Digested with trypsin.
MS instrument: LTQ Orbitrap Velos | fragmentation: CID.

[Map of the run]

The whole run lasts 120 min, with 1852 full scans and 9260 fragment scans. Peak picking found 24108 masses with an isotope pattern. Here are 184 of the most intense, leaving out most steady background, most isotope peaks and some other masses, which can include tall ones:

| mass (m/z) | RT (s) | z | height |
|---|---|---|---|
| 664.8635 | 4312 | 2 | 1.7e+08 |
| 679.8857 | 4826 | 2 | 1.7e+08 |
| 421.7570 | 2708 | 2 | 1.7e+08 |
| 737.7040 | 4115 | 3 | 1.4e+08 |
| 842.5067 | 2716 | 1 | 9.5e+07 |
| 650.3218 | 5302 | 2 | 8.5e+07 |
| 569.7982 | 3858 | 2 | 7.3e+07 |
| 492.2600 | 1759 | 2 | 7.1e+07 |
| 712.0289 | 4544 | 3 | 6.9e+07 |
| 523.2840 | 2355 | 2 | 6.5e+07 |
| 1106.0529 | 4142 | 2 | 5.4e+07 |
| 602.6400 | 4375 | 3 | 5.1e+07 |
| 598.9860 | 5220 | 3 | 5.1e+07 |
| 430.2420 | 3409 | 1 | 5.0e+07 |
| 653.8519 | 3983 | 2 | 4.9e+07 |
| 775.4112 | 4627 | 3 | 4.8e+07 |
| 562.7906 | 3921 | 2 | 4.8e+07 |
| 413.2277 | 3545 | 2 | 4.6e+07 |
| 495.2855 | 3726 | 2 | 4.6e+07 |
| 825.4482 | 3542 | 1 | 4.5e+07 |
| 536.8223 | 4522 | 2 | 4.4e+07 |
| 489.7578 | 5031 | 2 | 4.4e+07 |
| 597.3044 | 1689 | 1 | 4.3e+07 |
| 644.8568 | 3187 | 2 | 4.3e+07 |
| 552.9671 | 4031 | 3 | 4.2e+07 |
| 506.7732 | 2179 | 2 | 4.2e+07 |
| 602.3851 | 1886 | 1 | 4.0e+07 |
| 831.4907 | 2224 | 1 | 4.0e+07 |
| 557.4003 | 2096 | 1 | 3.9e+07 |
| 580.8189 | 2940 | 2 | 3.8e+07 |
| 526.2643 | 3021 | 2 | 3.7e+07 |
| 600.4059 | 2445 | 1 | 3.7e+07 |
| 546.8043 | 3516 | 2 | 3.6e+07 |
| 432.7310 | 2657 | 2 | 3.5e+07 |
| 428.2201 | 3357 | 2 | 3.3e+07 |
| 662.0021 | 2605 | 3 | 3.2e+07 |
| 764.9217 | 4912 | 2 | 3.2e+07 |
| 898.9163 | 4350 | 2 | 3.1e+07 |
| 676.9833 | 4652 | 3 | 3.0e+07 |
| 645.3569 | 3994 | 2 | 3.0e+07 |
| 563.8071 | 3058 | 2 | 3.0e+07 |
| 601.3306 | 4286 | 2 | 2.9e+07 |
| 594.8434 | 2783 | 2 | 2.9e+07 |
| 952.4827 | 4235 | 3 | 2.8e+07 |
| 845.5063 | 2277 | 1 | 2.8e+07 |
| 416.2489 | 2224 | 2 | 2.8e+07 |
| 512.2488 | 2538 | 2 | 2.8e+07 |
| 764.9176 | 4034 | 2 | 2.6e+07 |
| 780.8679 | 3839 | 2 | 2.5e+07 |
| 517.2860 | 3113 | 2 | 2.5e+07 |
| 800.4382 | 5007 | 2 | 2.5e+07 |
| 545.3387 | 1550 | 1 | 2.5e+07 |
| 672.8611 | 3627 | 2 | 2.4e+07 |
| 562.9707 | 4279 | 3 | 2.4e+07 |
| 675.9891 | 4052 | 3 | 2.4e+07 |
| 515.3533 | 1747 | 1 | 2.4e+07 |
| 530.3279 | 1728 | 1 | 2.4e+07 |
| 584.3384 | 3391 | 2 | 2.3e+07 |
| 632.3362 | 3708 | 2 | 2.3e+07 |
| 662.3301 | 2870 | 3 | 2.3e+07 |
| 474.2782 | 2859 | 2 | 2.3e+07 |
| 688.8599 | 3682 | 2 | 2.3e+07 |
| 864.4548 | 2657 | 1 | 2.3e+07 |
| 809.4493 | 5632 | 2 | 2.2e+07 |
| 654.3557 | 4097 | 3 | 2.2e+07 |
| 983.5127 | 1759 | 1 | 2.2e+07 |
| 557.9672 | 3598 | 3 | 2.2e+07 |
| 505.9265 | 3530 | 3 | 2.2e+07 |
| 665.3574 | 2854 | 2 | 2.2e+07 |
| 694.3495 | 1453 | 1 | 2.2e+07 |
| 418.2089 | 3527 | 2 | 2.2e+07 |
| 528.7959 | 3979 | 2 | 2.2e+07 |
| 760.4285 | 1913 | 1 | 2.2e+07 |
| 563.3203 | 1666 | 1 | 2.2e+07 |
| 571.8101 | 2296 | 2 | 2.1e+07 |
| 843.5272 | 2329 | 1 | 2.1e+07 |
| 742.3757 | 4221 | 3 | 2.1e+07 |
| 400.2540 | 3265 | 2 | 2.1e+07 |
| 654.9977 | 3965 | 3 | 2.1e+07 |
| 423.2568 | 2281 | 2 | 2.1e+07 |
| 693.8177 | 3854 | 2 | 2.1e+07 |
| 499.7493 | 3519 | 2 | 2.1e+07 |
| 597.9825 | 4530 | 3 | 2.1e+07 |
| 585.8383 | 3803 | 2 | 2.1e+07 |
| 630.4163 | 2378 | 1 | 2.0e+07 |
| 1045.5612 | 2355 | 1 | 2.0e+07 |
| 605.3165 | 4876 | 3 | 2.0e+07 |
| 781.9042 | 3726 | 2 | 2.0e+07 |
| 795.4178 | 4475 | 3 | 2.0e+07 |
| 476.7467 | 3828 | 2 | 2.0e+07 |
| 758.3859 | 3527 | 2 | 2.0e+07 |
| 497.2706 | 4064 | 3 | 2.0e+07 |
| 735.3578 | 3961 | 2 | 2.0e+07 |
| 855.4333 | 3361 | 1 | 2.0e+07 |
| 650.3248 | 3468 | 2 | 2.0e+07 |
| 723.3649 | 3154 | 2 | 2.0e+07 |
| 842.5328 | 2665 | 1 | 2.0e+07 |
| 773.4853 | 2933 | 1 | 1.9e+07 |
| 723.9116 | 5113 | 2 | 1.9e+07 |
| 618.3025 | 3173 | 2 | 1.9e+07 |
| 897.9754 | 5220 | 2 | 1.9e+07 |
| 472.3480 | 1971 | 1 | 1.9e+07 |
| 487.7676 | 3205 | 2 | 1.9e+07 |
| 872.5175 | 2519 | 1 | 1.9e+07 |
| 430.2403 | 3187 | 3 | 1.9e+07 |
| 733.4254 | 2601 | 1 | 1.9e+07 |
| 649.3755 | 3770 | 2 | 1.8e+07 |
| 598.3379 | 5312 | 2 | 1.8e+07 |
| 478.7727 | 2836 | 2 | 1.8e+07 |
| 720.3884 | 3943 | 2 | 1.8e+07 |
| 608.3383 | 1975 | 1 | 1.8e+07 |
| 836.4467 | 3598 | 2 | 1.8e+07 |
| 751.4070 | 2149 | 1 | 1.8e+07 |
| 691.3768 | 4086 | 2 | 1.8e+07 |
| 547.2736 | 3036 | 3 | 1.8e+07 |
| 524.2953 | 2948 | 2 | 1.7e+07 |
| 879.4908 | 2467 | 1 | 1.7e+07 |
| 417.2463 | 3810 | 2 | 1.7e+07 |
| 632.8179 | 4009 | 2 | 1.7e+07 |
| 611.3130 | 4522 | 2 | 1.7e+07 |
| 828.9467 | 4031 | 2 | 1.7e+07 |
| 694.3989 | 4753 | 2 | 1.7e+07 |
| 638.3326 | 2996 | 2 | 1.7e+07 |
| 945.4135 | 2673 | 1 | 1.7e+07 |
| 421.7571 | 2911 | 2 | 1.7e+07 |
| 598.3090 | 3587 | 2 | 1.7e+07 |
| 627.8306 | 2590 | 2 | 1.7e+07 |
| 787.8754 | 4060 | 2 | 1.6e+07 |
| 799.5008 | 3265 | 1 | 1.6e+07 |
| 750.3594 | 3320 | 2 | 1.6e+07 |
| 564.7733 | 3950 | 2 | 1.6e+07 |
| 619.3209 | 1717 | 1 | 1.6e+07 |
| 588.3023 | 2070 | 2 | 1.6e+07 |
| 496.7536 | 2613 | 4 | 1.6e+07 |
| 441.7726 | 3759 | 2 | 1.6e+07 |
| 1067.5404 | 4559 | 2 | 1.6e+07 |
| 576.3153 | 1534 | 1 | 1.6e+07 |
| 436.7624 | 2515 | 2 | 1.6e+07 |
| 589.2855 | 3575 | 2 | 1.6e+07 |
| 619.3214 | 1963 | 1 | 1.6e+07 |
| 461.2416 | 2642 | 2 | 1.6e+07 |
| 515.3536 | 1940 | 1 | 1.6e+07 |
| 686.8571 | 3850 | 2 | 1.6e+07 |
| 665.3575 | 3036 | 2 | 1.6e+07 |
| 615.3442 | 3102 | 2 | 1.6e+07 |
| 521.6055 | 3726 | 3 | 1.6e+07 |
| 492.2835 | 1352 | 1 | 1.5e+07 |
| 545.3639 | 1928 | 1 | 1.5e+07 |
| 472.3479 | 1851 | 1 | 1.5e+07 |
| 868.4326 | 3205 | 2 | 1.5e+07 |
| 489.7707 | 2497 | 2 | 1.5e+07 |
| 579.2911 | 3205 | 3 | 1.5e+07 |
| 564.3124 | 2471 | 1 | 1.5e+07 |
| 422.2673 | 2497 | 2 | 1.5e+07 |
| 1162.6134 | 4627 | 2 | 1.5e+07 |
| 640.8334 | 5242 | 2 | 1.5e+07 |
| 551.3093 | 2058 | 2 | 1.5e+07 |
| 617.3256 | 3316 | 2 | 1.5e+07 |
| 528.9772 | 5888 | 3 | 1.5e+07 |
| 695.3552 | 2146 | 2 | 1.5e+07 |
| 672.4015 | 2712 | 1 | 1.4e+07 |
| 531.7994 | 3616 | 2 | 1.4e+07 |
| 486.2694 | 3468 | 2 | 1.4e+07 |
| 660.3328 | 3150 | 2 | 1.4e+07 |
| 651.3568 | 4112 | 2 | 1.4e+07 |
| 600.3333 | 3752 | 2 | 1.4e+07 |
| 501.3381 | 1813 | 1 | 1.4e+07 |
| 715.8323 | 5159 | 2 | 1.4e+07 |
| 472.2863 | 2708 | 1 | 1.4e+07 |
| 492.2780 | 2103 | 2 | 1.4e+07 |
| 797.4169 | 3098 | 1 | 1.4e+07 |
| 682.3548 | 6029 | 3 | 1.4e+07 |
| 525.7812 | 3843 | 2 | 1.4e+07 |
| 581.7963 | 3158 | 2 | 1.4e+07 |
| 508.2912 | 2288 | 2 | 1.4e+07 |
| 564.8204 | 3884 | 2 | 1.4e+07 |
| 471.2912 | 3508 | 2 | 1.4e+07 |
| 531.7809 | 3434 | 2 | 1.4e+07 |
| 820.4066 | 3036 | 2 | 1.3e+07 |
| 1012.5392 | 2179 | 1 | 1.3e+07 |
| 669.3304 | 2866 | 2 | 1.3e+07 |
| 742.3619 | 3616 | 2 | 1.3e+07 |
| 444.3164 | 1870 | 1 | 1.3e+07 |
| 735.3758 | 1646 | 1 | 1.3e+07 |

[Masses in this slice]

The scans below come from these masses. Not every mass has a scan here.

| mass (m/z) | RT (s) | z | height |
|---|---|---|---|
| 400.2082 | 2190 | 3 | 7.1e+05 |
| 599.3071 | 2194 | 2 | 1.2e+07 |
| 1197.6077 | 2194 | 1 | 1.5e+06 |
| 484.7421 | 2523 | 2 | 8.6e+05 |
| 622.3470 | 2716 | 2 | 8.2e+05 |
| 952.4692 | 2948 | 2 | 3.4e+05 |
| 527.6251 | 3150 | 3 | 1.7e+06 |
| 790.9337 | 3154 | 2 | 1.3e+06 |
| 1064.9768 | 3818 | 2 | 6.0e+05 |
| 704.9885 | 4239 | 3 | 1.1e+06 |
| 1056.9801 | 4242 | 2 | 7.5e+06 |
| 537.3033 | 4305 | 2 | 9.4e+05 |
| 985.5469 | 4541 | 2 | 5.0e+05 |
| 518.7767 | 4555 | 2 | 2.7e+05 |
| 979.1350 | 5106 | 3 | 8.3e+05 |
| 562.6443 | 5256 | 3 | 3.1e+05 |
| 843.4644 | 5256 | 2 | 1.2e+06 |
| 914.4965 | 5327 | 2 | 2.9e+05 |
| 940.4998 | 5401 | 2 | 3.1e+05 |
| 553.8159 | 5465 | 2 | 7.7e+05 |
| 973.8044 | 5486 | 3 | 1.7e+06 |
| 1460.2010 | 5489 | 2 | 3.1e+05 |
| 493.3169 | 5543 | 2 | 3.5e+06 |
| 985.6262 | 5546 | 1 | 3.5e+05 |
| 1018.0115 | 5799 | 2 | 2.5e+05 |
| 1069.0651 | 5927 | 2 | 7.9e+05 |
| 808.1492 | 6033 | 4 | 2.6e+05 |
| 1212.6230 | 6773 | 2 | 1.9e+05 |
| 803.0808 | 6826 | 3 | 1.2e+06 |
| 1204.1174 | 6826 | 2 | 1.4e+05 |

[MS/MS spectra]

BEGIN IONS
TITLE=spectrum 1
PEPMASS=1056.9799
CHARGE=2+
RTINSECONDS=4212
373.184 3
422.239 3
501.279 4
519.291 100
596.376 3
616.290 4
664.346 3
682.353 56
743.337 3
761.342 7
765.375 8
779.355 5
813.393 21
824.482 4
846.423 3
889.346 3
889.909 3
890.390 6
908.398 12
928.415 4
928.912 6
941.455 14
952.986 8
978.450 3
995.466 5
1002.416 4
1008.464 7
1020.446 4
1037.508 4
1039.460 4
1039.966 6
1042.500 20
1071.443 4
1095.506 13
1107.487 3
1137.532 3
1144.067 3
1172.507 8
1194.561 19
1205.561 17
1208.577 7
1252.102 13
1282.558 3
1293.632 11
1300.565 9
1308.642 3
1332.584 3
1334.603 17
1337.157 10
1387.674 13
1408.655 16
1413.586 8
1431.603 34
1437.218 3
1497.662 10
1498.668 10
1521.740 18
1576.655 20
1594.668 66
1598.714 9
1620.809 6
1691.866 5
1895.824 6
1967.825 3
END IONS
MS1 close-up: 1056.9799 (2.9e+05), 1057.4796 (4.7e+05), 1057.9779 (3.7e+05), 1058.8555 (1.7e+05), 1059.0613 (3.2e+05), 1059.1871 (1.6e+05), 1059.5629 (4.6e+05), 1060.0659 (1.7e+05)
Interpretation: SAVAGETYEYTQMYPGFAK
ID confidence: 99%
Peak assignments: 373.184 is internal-PGFA, 422.239 is y4, 519.291 is y5, 616.290 is b7, 682.353 is y6, 761.342 is b8-H2O, 779.355 is b8, 813.393 is y7, 890.390 is b9-H2O, 908.398 is b9, 928.415 is y16++, 928.912 is y16++ isotope, 941.455 is y8, 1042.500 is y9, 1172.507 is b11, 1205.561 is y10, 1282.558 is b12-H2O, 1300.565 is b12, 1334.603 is y11, 1413.586 is b13-H2O, 1431.603 is b13, 1497.662 is y12, 1498.668 is y12 isotope, 1576.655 is b14-H2O, 1594.668 is b14, 1598.714 is y13, 1895.824 is b17

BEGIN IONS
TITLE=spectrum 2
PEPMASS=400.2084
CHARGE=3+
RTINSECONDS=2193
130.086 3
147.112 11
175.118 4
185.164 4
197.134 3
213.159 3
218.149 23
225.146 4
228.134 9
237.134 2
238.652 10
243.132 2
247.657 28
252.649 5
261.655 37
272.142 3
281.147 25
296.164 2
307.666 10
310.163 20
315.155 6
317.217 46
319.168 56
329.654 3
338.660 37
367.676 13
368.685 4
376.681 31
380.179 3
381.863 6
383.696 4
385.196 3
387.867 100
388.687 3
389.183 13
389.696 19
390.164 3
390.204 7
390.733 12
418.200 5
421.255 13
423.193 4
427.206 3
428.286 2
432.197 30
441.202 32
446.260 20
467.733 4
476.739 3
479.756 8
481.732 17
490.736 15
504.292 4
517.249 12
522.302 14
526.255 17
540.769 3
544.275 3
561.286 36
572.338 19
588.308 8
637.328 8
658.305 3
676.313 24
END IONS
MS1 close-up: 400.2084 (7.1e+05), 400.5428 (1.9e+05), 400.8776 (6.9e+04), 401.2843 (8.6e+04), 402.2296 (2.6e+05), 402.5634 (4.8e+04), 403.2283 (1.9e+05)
Interpretation: VHALTDDEVAK with an M+1 precursor
ID confidence: 99%
Peak assignments: 130.086 is y1-NH3, 147.112 is y1, 218.149 is y2, 237.134 is b2, 252.649 is b5-H2O++, 261.655 is b5++, 272.142 is y5-H2O++, 281.147 is y5++, 310.163 is b6-H2O++, 317.217 is y3, 319.168 is b6++, 329.654 is y6-H2O++, 338.660 is y6++, 367.676 is b7-H2O++, 376.681 is b7++, 380.179 is y7-H2O++, 389.183 is y7++, 421.255 is b4, 432.197 is b8-H2O++, 441.202 is b8++, 446.260 is y4, 481.732 is b9-H2O++, 490.736 is b9++, 504.292 is b5-H2O, 517.249 is b10-H2O++, 522.302 is b5, 526.255 is b10++, 540.769 is y10-H2O++, 561.286 is y5, 637.328 is b6, 658.305 is y6-H2O, 676.313 is y6

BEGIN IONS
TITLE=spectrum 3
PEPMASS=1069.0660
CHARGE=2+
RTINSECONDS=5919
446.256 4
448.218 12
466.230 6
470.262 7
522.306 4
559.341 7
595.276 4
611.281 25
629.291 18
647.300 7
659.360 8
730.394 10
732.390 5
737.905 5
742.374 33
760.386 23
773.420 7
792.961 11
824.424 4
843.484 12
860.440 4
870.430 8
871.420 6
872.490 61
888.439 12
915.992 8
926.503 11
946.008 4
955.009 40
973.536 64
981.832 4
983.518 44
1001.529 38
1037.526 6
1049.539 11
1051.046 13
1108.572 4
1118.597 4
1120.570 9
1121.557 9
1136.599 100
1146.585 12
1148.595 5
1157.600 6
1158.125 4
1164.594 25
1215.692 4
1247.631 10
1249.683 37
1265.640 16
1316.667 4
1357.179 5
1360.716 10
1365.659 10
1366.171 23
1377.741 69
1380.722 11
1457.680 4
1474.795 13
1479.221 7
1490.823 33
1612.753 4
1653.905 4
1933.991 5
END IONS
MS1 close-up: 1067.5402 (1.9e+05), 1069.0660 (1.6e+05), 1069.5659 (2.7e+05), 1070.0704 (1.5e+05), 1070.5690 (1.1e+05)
Interpretation: EVGPTYIQIYTPCILEIGK
ID confidence: 99%
Peak assignments: 446.256 is y4, 466.230 is b5-H2O, 559.341 is y5, 629.291 is b6-H2O, 647.300 is b6, 732.390 is a7, 742.374 is b7-H2O, 760.386 is b7, 870.430 is b8-H2O, 871.420 is b8-NH3, 872.490 is y8, 888.439 is b8, 926.503 is y16++, 946.008 is y17-H2O++, 955.009 is y17++, 973.536 is y9, 983.518 is b9-H2O, 1001.529 is b9, 1118.597 is y10-H2O, 1136.599 is y10, 1146.585 is b10-H2O, 1164.594 is b10, 1247.631 is b11-H2O, 1249.683 is y11, 1265.640 is b11, 1360.716 is y12-NH3, 1377.741 is y12, 1490.823 is y13, 1933.991 is b17

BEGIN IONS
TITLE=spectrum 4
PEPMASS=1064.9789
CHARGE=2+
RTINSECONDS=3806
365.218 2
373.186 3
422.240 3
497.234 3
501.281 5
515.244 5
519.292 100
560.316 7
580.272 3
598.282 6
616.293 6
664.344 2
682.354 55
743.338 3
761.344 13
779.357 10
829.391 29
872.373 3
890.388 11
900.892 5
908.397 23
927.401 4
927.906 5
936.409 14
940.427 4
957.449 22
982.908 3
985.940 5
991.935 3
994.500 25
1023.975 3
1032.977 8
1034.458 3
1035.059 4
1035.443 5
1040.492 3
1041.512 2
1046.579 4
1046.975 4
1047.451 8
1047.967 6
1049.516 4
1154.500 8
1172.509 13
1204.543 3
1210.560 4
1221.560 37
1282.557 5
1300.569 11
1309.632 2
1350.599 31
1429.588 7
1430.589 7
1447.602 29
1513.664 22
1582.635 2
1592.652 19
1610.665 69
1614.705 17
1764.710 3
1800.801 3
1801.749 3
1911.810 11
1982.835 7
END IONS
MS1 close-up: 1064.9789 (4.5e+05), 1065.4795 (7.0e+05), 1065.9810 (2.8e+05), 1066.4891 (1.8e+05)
Against scan 1, the neutral mass is about 16.00 Da heavier. Recurring here: that scan's b7, b8, b9, b11, b12, y4, y5 and y6. Moved by the same mass: that scan's b13 to 1447.602, b14 to 1610.665, b17 to 1911.810, y7 to 829.391, y8 to 957.449.
Interpretation: SAVAGETYEYTQM[Oxidation]YPGFAK
ID confidence: 99%
Peak assignments: 365.218 is y3, 373.186 is internal-PGFA, 422.240 is y4, 497.234 is b6-H2O, 515.244 is b6, 519.292 is y5, 598.282 is b7-H2O, 616.293 is b7, 682.354 is y6, 761.344 is b8-H2O, 779.357 is b8, 829.391 is y7, 872.373 is y14++, 890.388 is b9-H2O, 900.892 is y15++, 908.397 is b9, 927.401 is y16-H2O++, 927.906 is y16-H2O++ isotope, 936.409 is y16++, 940.427 is y8-NH3, 957.449 is y8, 985.940 is y17++, 994.500 is y9-CH4SO, 1032.977 is prec-CH4SO++, 1040.492 is y9-H2O, 1154.500 is b11-H2O, 1172.509 is b11, 1204.543 is y10-NH3, 1221.560 is y10, 1282.557 is b12-H2O, 1300.569 is b12, 1350.599 is y11, 1429.588 is b13-H2O, 1430.589 is b13-H2O isotope, 1447.602 is b13, 1513.664 is y12, 1592.652 is b14-H2O, 1610.665 is b14, 1614.705 is y13, 1911.810 is b17, 1982.835 is b18

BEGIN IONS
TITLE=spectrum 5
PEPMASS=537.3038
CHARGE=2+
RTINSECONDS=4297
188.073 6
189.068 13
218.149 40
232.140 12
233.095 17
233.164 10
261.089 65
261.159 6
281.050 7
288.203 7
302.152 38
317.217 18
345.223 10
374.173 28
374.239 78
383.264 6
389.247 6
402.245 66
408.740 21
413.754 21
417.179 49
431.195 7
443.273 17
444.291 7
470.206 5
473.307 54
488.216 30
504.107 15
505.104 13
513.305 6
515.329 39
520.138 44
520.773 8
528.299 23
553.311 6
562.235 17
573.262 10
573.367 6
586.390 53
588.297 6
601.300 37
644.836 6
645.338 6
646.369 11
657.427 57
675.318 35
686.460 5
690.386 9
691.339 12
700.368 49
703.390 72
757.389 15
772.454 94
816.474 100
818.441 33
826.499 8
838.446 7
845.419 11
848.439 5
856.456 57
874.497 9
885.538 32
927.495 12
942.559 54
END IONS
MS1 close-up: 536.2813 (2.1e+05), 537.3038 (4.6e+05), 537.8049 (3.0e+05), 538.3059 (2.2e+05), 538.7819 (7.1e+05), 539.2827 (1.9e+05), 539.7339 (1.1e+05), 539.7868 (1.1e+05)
Interpretation: MGLN[Deamidated]ALVGVAK
ID confidence: 99%
Peak assignments: 189.068 is b2, 218.149 is y2, 302.152 is b3, 317.217 is y3, 374.239 is y4, 417.179 is b4, 443.273 is y9++, 470.206 is b5-H2O, 473.307 is y5, 488.216 is b5, 528.299 is prec-H2O++, 586.390 is y6, 601.300 is b6, 657.427 is y7, 700.368 is b7, 757.389 is b8, 772.454 is y8, 838.446 is b9-H2O, 856.456 is b9, 885.538 is y9, 927.495 is b10, 942.559 is y10

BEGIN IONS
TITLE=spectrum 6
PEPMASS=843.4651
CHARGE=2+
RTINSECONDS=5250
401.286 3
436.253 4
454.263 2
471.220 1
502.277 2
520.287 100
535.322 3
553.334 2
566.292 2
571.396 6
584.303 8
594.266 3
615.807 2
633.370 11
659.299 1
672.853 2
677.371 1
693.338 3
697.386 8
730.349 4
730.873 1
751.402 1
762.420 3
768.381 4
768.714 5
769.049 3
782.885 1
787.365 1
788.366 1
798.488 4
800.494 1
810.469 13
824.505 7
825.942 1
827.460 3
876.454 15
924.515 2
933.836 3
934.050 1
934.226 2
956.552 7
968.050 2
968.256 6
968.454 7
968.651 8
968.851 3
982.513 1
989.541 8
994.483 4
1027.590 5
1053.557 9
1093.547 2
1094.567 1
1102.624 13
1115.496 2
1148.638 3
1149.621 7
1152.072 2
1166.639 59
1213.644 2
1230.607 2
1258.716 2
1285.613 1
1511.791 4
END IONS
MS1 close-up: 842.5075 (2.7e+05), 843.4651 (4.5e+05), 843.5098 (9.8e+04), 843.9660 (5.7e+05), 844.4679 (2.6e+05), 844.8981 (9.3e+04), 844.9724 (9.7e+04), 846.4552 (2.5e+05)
Interpretation: AIDAGGVLINEIPTFR
ID confidence: 99%
Peak assignments: 502.277 is y4-H2O, 520.287 is y4, 566.292 is b7-H2O, 584.303 is b7, 633.370 is y5, 697.386 is b8, 751.402 is y14++, 762.420 is y6, 810.469 is b9, 876.454 is y7, 924.515 is b10, 989.541 is y8, 1053.557 is b11, 1102.624 is y9, 1148.638 is b12-H2O, 1149.621 is b12-NH3, 1166.639 is b12, 1258.716 is y11

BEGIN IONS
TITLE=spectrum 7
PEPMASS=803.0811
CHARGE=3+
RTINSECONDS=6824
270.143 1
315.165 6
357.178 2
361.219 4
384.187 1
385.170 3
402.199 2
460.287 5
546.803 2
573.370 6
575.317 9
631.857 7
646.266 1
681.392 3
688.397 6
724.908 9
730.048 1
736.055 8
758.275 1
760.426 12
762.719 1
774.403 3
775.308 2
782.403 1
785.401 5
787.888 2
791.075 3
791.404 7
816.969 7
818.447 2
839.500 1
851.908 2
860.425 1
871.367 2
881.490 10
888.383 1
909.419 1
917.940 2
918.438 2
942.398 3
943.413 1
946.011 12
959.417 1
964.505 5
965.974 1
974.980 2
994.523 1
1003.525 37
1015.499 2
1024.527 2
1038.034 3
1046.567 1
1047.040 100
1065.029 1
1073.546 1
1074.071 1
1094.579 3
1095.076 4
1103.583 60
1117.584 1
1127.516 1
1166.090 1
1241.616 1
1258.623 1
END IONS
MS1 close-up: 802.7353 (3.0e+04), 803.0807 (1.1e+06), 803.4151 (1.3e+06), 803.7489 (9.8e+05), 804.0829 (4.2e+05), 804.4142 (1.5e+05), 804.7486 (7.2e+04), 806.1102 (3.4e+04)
Interpretation: SNLSDEEIASVLGKFQ[Deamidated]N[Deamidated]LVVSR
ID confidence: 98%
Peak assignments: 315.165 is b3, 361.219 is y3, 384.187 is b4-H2O, 385.170 is b4-NH3, 402.199 is b4, 460.287 is y4, 546.803 is y9++, 573.370 is y5, 575.317 is y10++, 631.857 is y11++, 646.266 is b6, 681.392 is y12++, 688.397 is y6, 724.908 is y13++, 736.055 is y20+++, 760.426 is y14++, 775.308 is b7, 816.969 is y15++, 851.908 is b16-NH3++, 860.425 is b16++, 871.367 is b8-NH3, 881.490 is y16++, 909.419 is b17-NH3++, 917.940 is b17++, 918.438 is b17++ isotope, 942.398 is b9-NH3, 946.011 is y17++, 964.505 is y8, 965.974 is b18-NH3++, 994.523 is y18-H2O++, 1003.525 is y18++, 1015.499 is b19-NH3++, 1038.034 is y19-H2O++, 1047.040 is y19++, 1065.029 is b20-NH3++, 1073.546 is b20++, 1094.579 is y20-H2O++, 1095.076 is y20-NH3++, 1103.583 is y20++, 1127.516 is b11-H2O, 1258.623 is b12

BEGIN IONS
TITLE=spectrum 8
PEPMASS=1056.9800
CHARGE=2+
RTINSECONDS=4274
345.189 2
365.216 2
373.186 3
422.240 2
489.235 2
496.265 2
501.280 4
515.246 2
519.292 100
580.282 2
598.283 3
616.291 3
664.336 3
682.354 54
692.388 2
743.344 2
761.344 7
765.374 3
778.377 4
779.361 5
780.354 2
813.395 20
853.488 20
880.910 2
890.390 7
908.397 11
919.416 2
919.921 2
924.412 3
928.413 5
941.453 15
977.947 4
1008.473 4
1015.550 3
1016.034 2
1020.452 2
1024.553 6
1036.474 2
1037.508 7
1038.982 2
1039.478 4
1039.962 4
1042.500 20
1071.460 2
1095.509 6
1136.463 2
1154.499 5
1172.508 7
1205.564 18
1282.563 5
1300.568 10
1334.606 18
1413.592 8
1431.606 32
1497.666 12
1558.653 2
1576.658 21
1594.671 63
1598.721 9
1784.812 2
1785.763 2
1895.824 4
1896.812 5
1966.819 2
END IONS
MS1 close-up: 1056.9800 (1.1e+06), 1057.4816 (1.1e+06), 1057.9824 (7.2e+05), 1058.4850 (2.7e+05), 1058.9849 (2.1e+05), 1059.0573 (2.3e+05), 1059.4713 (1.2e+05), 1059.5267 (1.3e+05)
Same precursor as scan 1. Shared peaks include scan 1's y7, y8, y9, y10, y11, y12, y13 and y16++.
Interpretation: SAVAGETYEYTQMYPGFAK
ID confidence: 99%
Peak assignments: 365.216 is y3, 373.186 is internal-PGFA, 422.240 is y4, 515.246 is b6, 519.292 is y5, 598.283 is b7-H2O, 616.291 is b7, 682.354 is y6, 761.344 is b8-H2O, 779.361 is b8, 813.395 is y7, 890.390 is b9-H2O, 908.397 is b9, 919.416 is y16-H2O++, 919.921 is y16-H2O++ isotope, 928.413 is y16++, 941.453 is y8, 977.947 is y17++, 1042.500 is y9, 1071.460 is b10, 1154.499 is b11-H2O, 1172.508 is b11, 1205.564 is y10, 1282.563 is b12-H2O, 1300.568 is b12, 1334.606 is y11, 1413.592 is b13-H2O, 1431.606 is b13, 1497.666 is y12, 1576.658 is b14-H2O, 1594.671 is b14, 1598.721 is y13, 1895.824 is b17, 1896.812 is b17 isotope

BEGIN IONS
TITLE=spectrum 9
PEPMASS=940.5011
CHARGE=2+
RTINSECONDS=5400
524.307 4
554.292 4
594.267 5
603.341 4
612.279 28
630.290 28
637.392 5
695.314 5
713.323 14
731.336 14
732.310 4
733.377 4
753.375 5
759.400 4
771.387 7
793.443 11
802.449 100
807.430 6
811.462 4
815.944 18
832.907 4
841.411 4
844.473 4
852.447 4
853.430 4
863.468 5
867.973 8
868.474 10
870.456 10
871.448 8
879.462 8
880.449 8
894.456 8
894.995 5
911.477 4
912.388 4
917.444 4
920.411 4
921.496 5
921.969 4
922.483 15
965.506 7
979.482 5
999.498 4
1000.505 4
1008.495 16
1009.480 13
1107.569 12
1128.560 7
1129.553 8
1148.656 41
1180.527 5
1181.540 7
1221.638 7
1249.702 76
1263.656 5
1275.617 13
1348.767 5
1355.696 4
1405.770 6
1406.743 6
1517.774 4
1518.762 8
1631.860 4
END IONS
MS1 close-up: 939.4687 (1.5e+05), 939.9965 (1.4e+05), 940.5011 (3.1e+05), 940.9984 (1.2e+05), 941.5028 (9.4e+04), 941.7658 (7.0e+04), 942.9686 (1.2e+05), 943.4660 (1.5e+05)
Interpretation: unidentified

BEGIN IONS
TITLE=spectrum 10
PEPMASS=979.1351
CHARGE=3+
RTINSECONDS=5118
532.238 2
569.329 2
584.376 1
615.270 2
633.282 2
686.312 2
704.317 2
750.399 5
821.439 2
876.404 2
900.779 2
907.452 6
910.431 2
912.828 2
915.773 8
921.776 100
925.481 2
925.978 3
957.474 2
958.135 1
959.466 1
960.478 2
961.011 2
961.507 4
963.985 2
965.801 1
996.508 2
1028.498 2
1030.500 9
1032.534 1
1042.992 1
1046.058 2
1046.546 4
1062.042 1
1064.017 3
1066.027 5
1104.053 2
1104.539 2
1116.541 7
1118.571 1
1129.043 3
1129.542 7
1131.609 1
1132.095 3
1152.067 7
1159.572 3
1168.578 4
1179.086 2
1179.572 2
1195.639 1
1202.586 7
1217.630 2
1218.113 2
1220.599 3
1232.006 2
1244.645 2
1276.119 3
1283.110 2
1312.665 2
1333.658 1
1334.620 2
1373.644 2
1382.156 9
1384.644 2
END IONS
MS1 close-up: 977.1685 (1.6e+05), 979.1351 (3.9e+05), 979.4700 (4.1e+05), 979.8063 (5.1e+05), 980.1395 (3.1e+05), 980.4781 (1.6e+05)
Interpretation: TAPDFTATAVM[Oxidation]GDNSFNDKFTLSEVLK
ID confidence: 90%
Peak assignments: 532.238 is b5, 615.270 is b6-H2O, 633.282 is b6, 686.312 is b7-H2O, 704.317 is b7, 821.439 is y14++, 876.404 is b9, 907.452 is y16++, 921.776 is y25+++, 957.474 is b10-H2O, 1030.500 is y18++, 1066.027 is y19++, 1116.541 is y20++, 1152.067 is y21++, 1202.586 is y22++, 1276.119 is y23++, 1373.644 is y25-NH3++, 1382.156 is y25++

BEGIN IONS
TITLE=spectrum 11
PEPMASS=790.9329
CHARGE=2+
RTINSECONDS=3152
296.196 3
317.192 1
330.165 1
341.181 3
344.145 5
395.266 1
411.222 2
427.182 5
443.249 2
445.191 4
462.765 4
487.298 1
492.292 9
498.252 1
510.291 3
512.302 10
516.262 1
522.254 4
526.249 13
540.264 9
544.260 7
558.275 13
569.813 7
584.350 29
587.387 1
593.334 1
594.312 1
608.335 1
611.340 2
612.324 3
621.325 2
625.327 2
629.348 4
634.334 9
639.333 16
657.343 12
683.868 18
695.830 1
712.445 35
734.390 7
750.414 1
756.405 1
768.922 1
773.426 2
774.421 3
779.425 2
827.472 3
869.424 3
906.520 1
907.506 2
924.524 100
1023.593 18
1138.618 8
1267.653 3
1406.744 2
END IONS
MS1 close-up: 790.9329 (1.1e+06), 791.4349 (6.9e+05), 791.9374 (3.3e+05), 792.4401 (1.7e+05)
Interpretation: ITVQ[Deamidated]DVPDKPGLAAR
ID confidence: 99%
Peak assignments: 296.196 is b3-H2O, 317.192 is y3, 330.165 is internal-TVQ[Deamidated], 341.181 is internal-PDK, 344.145 is internal-VQ[Deamidated]D, 427.182 is internal-DVPD, 443.249 is b4, 445.191 is internal-TVQ[Deamidated]D, 462.765 is y9++, 487.298 is y5, 512.302 is y10++, 540.264 is b5-H2O, 558.275 is b5, 569.813 is y11++, 584.350 is y6, 608.335 is internal-PDKPGL, 625.327 is y12-H2O++, 629.348 is a6, 634.334 is y12++, 639.333 is b6-H2O, 657.343 is b6, 683.868 is y13++, 712.445 is y7, 734.390 is y14++, 827.472 is y8, 869.424 is b8, 906.520 is y9-H2O, 907.506 is y9-NH3, 924.524 is y9, 1023.593 is y10, 1138.618 is y11, 1267.653 is y12, 1406.744 is b14

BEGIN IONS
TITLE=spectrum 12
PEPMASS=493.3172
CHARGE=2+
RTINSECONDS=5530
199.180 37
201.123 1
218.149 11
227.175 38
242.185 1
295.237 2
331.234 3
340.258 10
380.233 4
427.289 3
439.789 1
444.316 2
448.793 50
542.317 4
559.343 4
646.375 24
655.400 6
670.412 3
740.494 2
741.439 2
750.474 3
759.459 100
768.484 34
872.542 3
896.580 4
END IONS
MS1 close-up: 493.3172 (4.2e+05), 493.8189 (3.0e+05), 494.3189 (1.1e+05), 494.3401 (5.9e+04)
Interpretation: LLLSDLLKA
ID confidence: 99%
Peak assignments: 199.180 is a2, 201.123 is y2-NH3, 218.149 is y2, 227.175 is b2, 242.185 is internal-LK, 331.234 is y3, 340.258 is b3, 380.233 is y7++, 427.289 is b4, 439.789 is b8-H2O++, 444.316 is y4, 448.793 is b8++, 542.317 is b5, 559.343 is y5, 646.375 is y6, 655.400 is b6, 740.494 is a7, 750.474 is b7-H2O, 759.459 is y7, 768.484 is b7, 872.542 is y8, 896.580 is b8

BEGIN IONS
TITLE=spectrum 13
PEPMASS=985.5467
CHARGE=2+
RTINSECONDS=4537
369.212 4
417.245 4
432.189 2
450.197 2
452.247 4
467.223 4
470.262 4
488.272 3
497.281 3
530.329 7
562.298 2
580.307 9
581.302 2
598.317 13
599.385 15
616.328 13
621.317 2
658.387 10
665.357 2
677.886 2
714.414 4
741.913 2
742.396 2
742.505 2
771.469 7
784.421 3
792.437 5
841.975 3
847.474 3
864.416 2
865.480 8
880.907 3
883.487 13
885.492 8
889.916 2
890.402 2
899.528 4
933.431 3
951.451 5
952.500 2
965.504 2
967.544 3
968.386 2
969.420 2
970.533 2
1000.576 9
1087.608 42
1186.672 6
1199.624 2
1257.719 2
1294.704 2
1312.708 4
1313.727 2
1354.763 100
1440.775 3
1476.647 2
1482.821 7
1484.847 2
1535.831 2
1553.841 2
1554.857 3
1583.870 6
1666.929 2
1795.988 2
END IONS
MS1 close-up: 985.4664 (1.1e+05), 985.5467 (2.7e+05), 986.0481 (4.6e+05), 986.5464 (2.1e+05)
Interpretation: SLSVTQPAVSTQIQLLER
ID confidence: 99%
Peak assignments: 369.212 is b4-H2O, 417.245 is y3, 470.262 is b5-H2O, 488.272 is b5, 530.329 is y4, 598.317 is b6-H2O, 616.328 is b6, 658.387 is y5, 677.886 is y12++, 741.913 is y13++, 771.469 is y6, 784.421 is b8, 792.437 is y14++, 841.975 is y15++, 865.480 is b9-H2O, 883.487 is b9, 885.492 is y16++, 899.528 is y7, 952.500 is b10-H2O, 1000.576 is y8, 1087.608 is y9, 1186.672 is y10, 1199.624 is b12, 1257.719 is y11, 1294.704 is b13-H2O, 1312.708 is b13, 1354.763 is y12, 1440.775 is b14, 1482.821 is y13, 1535.831 is b15-H2O, 1553.841 is b15, 1554.857 is b15 isotope, 1583.870 is y14, 1666.929 is b16, 1795.988 is b17

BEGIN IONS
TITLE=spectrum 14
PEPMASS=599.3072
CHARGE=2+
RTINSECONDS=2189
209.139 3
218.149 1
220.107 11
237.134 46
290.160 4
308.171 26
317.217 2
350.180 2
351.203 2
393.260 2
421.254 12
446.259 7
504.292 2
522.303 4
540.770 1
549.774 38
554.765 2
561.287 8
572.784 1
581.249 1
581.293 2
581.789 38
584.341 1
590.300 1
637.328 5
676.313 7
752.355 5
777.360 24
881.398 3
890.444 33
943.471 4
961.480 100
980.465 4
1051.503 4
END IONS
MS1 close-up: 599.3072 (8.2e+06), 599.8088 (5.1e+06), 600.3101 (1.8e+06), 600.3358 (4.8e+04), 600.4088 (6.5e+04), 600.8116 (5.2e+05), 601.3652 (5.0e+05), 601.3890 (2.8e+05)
Interpretation: VHALTDDEVAK
ID confidence: 99%
Peak assignments: 209.139 is a2, 218.149 is y2, 237.134 is b2, 290.160 is b3-H2O, 308.171 is b3, 317.217 is y3, 393.260 is a4, 421.254 is b4, 446.259 is y4, 504.292 is b5-H2O, 522.303 is b5, 540.770 is y10-H2O++, 549.774 is y10++, 561.287 is y5, 590.300 is prec-H2O++, 637.328 is b6, 676.313 is y6, 752.355 is b7, 777.360 is y7, 881.398 is b8, 890.444 is y8, 943.471 is y9-H2O, 961.480 is y9, 980.465 is b9, 1051.503 is b10

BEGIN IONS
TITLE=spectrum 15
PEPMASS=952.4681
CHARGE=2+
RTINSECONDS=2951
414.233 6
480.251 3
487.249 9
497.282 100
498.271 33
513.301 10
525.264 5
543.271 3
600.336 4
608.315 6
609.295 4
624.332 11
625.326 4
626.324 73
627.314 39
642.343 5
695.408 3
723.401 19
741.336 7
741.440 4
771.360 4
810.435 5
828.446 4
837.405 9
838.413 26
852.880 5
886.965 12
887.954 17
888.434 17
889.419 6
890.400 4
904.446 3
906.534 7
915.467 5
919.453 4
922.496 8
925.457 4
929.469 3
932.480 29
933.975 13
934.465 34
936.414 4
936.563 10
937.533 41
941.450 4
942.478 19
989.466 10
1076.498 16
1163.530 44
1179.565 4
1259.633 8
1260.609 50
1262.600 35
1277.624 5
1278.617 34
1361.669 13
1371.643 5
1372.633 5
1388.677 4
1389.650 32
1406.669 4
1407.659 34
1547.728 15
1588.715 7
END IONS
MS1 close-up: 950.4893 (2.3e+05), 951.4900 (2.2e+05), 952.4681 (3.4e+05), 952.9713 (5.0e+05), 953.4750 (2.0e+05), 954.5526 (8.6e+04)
Interpretation: Q[Deamidated]VKGEVVSSTFDEPPQR
ID confidence: 99%
Peak assignments: 414.233 is b4, 480.251 is y4-NH3, 497.282 is y4, 525.264 is b5-H2O, 543.271 is b5, 608.315 is y5-H2O, 609.295 is y5-NH3, 624.332 is b6-H2O, 626.324 is y5, 642.343 is b6, 723.401 is b7-H2O, 810.435 is b8-H2O, 828.446 is b8, 838.413 is y15++, 887.954 is y16++, 915.467 is b9, 989.466 is y8, 1076.498 is y9, 1163.530 is y10, 1260.609 is b12-H2O, 1262.600 is y11, 1278.617 is b12, 1361.669 is y12, 1389.650 is b13-H2O, 1407.659 is b13, 1547.728 is y14

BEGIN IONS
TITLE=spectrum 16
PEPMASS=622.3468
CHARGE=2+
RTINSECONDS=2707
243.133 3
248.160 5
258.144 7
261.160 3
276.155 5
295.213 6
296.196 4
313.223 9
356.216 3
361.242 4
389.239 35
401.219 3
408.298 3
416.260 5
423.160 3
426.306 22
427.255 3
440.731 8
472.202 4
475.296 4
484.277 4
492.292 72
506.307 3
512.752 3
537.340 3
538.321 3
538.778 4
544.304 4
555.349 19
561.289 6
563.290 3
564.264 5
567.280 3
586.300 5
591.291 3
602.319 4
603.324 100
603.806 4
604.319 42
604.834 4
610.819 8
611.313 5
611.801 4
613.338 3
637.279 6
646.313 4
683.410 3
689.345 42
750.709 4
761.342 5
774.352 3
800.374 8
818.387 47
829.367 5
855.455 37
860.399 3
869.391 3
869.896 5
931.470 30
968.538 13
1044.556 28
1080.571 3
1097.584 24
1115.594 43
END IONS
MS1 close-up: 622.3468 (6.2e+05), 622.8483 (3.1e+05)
Interpretation: KALLEAGGDIEK
ID confidence: 99%
Peak assignments: 243.133 is internal-LE, 258.144 is y2-H2O, 276.155 is y2, 295.213 is b3-H2O, 296.196 is b3-NH3, 313.223 is b3, 356.216 is internal-LLE, 389.239 is y3, 408.298 is b4-H2O, 426.306 is b4, 427.255 is internal-ALLE, 537.340 is b5-H2O, 538.321 is b5-NH3, 555.349 is b5, 561.289 is y5, 613.338 is prec-H2O++, 683.410 is b7, 689.345 is y7, 800.374 is y8-H2O, 818.387 is y8, 855.455 is b9, 931.470 is y9, 968.538 is b10, 1044.556 is y10, 1097.584 is b11, 1115.594 is y11

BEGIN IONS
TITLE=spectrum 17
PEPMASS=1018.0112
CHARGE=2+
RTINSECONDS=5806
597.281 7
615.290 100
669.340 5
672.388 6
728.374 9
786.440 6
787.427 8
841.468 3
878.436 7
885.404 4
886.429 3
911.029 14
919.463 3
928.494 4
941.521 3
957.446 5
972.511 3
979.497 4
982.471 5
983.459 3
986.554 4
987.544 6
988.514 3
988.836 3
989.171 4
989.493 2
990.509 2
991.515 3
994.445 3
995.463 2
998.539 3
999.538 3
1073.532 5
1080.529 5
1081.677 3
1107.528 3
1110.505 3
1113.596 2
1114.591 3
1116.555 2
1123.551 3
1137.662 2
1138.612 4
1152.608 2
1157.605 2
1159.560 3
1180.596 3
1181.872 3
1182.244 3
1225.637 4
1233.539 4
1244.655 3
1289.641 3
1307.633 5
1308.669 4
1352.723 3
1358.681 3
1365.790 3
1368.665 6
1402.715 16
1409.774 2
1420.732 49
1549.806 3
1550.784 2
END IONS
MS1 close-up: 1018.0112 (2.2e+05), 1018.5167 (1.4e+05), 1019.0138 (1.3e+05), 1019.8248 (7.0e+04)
Interpretation: LYFDSGPVDLSLLPPMDR
ID confidence: 90%
Peak assignments: 597.281 is y5-H2O, 615.290 is y5, 728.374 is y6, 841.468 is y7, 928.494 is y8, 994.445 is b9, 1107.528 is b10, 1138.612 is y10-H2O, 1289.641 is b12-H2O, 1307.633 is b12, 1352.723 is y12, 1402.715 is b13-H2O, 1409.774 is y13, 1420.732 is b13

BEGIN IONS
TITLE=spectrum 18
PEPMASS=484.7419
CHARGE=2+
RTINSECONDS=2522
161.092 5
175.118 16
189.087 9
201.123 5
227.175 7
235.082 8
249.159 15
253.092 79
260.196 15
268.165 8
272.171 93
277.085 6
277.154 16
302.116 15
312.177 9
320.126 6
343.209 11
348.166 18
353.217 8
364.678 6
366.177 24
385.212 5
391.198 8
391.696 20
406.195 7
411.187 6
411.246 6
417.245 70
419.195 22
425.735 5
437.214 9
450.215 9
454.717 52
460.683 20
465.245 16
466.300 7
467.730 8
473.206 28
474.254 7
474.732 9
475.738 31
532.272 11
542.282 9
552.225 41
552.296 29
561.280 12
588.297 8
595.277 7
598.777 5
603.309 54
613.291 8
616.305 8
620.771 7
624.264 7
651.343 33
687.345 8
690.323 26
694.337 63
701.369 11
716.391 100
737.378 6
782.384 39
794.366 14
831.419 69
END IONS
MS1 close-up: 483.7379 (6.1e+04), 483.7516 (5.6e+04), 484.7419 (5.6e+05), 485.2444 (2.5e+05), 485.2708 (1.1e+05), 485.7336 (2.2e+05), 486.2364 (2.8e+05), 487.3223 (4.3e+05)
Interpretation: HN[Deamidated]IADLER
ID confidence: 99%
Peak assignments: 175.118 is y1, 235.082 is b2-H2O, 253.092 is b2, 348.166 is b3-H2O, 366.177 is b3, 417.245 is y3, 437.214 is b4, 475.738 is prec-H2O++, 532.272 is y4, 603.309 is y5, 716.391 is y6, 794.366 is b7, 831.419 is y7

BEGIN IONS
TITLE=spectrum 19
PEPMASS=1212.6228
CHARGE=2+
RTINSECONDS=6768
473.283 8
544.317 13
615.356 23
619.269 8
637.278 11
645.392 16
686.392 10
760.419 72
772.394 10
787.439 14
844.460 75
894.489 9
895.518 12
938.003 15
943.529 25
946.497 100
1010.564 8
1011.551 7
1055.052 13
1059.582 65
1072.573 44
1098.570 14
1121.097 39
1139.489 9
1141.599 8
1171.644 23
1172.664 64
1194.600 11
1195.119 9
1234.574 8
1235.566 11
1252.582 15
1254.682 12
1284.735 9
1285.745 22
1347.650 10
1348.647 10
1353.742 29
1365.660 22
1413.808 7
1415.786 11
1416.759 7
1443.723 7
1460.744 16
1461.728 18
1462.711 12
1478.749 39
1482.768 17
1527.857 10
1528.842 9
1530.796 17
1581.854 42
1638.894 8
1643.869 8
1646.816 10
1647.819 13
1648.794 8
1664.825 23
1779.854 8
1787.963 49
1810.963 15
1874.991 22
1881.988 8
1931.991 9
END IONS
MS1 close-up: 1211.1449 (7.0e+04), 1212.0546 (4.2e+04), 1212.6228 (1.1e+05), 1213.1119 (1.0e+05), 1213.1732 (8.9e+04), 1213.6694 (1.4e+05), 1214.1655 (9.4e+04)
Interpretation: DLSSFSPYNQILLWDGSLIAGK
ID confidence: 99%
Peak assignments: 619.269 is b6-H2O, 637.278 is b6, 645.392 is y7, 760.419 is y8, 894.489 is y16++, 938.003 is y17++, 946.497 is y9, 1055.052 is y19++, 1059.582 is y10, 1098.570 is y20++, 1139.489 is b10, 1172.664 is y11, 1234.574 is b11-H2O, 1235.566 is b11-NH3, 1252.582 is b11, 1285.745 is y12, 1347.650 is b12-H2O, 1348.647 is b12-NH3, 1365.660 is b12, 1413.808 is y13, 1460.744 is b13-H2O, 1461.728 is b13-NH3, 1478.749 is b13, 1527.857 is y14, 1646.816 is b14-H2O, 1647.819 is b14-H2O isotope, 1664.825 is b14, 1779.854 is b15, 1787.963 is y16, 1874.991 is y17

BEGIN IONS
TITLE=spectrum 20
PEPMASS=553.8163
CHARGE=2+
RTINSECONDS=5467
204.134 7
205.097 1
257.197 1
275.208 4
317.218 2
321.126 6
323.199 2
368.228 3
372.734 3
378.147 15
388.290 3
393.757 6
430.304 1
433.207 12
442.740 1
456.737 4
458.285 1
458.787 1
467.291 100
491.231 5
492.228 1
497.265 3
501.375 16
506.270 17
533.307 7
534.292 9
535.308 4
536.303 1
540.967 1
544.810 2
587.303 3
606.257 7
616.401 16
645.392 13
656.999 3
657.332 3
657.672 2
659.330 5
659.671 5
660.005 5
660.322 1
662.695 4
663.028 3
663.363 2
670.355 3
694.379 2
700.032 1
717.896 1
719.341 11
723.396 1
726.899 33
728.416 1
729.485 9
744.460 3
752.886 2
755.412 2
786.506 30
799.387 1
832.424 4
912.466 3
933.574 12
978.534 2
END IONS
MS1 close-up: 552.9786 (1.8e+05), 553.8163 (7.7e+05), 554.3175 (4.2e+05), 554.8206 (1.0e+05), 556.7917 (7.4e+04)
Interpretation: [Acetyl]-MFGLDILKK
ID confidence: 99%
Peak assignments: 205.097 is internal-FG, 257.197 is y2-H2O, 275.208 is y2, 321.126 is b2, 378.147 is b3, 388.290 is y3, 393.757 is y7++, 433.207 is internal-FGLD, 458.285 is y8-H2O++, 467.291 is y8++, 491.231 is b4, 501.375 is y4, 544.810 is prec-H2O++, 606.257 is b5, 616.401 is y5, 719.341 is b6, 729.485 is y6, 786.506 is y7, 832.424 is b7, 933.574 is y8

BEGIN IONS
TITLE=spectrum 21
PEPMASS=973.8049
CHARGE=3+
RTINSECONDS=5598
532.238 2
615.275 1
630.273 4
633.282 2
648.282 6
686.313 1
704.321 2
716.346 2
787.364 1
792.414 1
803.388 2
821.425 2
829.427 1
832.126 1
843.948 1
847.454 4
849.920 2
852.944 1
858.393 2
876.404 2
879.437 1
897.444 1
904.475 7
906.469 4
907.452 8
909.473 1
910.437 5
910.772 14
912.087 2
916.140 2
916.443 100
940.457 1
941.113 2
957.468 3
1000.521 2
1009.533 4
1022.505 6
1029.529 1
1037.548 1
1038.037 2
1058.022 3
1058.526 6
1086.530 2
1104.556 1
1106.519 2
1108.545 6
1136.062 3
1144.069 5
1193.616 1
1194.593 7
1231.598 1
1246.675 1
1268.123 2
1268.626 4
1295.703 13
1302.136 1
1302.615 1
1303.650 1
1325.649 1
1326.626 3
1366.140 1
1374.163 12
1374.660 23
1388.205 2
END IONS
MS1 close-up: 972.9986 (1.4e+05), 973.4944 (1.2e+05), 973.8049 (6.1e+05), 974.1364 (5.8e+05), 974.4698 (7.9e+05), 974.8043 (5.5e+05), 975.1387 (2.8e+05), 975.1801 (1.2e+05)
Against scan 10, this peptide measures about 15.99 Da lighter. The peaks in common include that scan's b5, b6, b7, b9, y14++ and y16++. Shifted by that mass, divided by the ion's charge: that scan's y18++ to 1022.505, y19++ to 1058.022, y20++ to 1108.545, y21++ to 1144.069, y22++ to 1194.593.
Interpretation: TAPDFTATAVMGDNSFNDKFTLSEVLK
ID confidence: 90%
Peak assignments: 532.238 is b5, 615.275 is b6-H2O, 633.282 is b6, 686.313 is b7-H2O, 704.321 is b7, 787.364 is b8-H2O, 821.425 is y14++, 858.393 is b9-H2O, 876.404 is b9, 907.452 is y16++, 916.443 is y25+++, 957.468 is b10-H2O, 1022.505 is y18++, 1058.022 is y19++, 1058.526 is y19++ isotope, 1106.519 is b11, 1108.545 is y20++, 1144.069 is y21++, 1194.593 is y22++, 1268.123 is y23++, 1268.626 is y23++ isotope, 1325.649 is y24++, 1374.163 is y25++, 1374.660 is y25++ isotope

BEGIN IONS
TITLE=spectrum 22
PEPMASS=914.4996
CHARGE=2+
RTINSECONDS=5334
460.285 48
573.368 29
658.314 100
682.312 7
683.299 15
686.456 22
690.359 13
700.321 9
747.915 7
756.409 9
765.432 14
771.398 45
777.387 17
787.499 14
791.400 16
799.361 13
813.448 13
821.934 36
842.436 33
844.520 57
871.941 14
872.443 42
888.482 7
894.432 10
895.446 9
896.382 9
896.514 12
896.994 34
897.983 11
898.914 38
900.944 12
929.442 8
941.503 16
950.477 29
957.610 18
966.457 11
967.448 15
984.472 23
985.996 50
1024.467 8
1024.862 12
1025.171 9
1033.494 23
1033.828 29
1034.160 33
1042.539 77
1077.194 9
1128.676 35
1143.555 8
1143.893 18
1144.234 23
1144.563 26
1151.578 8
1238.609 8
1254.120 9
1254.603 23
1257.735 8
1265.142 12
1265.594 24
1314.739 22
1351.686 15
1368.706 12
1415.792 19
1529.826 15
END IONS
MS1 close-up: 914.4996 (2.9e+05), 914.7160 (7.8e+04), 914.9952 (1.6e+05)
Interpretation: NALNTGEGNLGTLLSVVR
ID confidence: 99%
Peak assignments: 460.285 is y4, 573.368 is y5, 682.312 is b7-H2O, 683.299 is b7-NH3, 686.456 is y6, 700.321 is b7, 756.409 is y15-H2O++, 765.432 is y15++, 787.499 is y7, 813.448 is y16-NH3++, 844.520 is y8, 957.610 is y9, 966.457 is b10-H2O, 967.448 is b10-NH3, 984.472 is b10, 1024.467 is b11-NH3, 1128.676 is y11, 1238.609 is b13-NH3, 1257.735 is y12, 1314.739 is y13, 1351.686 is b14-NH3, 1368.706 is b14, 1415.792 is y14, 1529.826 is y15

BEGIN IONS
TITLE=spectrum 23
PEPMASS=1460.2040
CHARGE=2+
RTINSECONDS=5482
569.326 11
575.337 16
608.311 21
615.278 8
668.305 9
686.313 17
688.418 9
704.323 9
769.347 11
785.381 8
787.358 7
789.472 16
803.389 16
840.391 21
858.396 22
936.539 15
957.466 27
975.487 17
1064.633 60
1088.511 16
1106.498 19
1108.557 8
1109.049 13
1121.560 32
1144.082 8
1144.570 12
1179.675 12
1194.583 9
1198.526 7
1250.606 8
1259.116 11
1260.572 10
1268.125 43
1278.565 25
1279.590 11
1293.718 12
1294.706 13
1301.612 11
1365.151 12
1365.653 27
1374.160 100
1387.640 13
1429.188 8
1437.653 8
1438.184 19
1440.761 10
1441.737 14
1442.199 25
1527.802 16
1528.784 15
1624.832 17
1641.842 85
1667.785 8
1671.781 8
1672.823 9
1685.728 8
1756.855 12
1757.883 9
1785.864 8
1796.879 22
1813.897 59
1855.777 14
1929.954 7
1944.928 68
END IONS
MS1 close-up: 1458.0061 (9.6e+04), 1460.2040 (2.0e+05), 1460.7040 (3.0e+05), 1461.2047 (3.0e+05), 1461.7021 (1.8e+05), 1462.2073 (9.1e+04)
The same neutral mass as scan 21, at another charge, but 2 min earlier. Shared peaks include that scan's b7, b11, y20++, y21++, y22++, y23++ and y25++.
Interpretation: TAPDFTATAVMGDNSFNDKFTLSEVLK
ID confidence: 99%
Peak assignments: 575.337 is y5, 615.278 is b6-H2O, 686.313 is b7-H2O, 688.418 is y6, 704.323 is b7, 787.358 is b8-H2O, 789.472 is y7, 858.396 is b9-H2O, 936.539 is y8, 957.466 is b10-H2O, 975.487 is b10, 1064.633 is y9, 1088.511 is b11-H2O, 1106.498 is b11, 1108.557 is y20++, 1144.082 is y21++, 1179.675 is y10, 1194.583 is y22++, 1259.116 is y23-H2O++, 1260.572 is b13-H2O, 1268.125 is y23++, 1278.565 is b13, 1293.718 is y11, 1365.151 is y25-H2O++, 1365.653 is y25-NH3++, 1374.160 is y25++, 1440.761 is y12, 1527.802 is y13, 1624.832 is y14-NH3, 1641.842 is y14, 1756.855 is y15, 1796.879 is y16-NH3, 1813.897 is y16, 1855.777 is b18, 1944.928 is y17

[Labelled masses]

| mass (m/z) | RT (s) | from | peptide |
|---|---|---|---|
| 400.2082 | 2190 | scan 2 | VHALTDDEVAK with an M+1 precursor |
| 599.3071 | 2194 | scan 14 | VHALTDDEVAK |
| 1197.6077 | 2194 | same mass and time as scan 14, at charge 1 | VHALTDDEVAK |
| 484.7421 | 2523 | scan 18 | HN[Deamidated]IADLER |
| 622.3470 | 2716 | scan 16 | KALLEAGGDIEK |
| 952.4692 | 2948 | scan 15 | Q[Deamidated]VKGEVVSSTFDEPPQR |
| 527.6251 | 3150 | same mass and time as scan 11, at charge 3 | ITVQ[Deamidated]DVPDKPGLAAR |
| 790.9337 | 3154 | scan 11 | ITVQ[Deamidated]DVPDKPGLAAR |
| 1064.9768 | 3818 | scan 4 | SAVAGETYEYTQM[Oxidation]YPGFAK |
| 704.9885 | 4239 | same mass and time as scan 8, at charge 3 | SAVAGETYEYTQMYPGFAK |
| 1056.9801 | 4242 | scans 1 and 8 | SAVAGETYEYTQMYPGFAK |
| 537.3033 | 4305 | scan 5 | MGLN[Deamidated]ALVGVAK |
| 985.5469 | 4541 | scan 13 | SLSVTQPAVSTQIQLLER |
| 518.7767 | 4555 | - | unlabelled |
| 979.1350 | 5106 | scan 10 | TAPDFTATAVM[Oxidation]GDNSFNDKFTLSEVLK |
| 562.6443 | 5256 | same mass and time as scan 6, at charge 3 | AIDAGGVLINEIPTFR |
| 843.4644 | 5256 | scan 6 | AIDAGGVLINEIPTFR |
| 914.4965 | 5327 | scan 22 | NALNTGEGNLGTLLSVVR |
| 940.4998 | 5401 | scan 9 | unlabelled |
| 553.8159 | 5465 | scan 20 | [Acetyl]-MFGLDILKK |
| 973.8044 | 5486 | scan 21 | TAPDFTATAVMGDNSFNDKFTLSEVLK |
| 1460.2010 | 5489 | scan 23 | TAPDFTATAVMGDNSFNDKFTLSEVLK |
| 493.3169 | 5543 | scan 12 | LLLSDLLKA |
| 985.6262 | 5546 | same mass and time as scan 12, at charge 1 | LLLSDLLKA |
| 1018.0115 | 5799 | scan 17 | LYFDSGPVDLSLLPPMDR |
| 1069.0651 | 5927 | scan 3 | EVGPTYIQIYTPCILEIGK |
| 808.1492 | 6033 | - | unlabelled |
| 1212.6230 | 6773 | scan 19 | DLSSFSPYNQILLWDGSLIAGK |
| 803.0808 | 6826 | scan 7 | SNLSDEEIASVLGKFQ[Deamidated]N[Deamidated]LVVSR |
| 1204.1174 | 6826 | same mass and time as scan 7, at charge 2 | SNLSDEEIASVLGKFQ[Deamidated]N[Deamidated]LVVSR |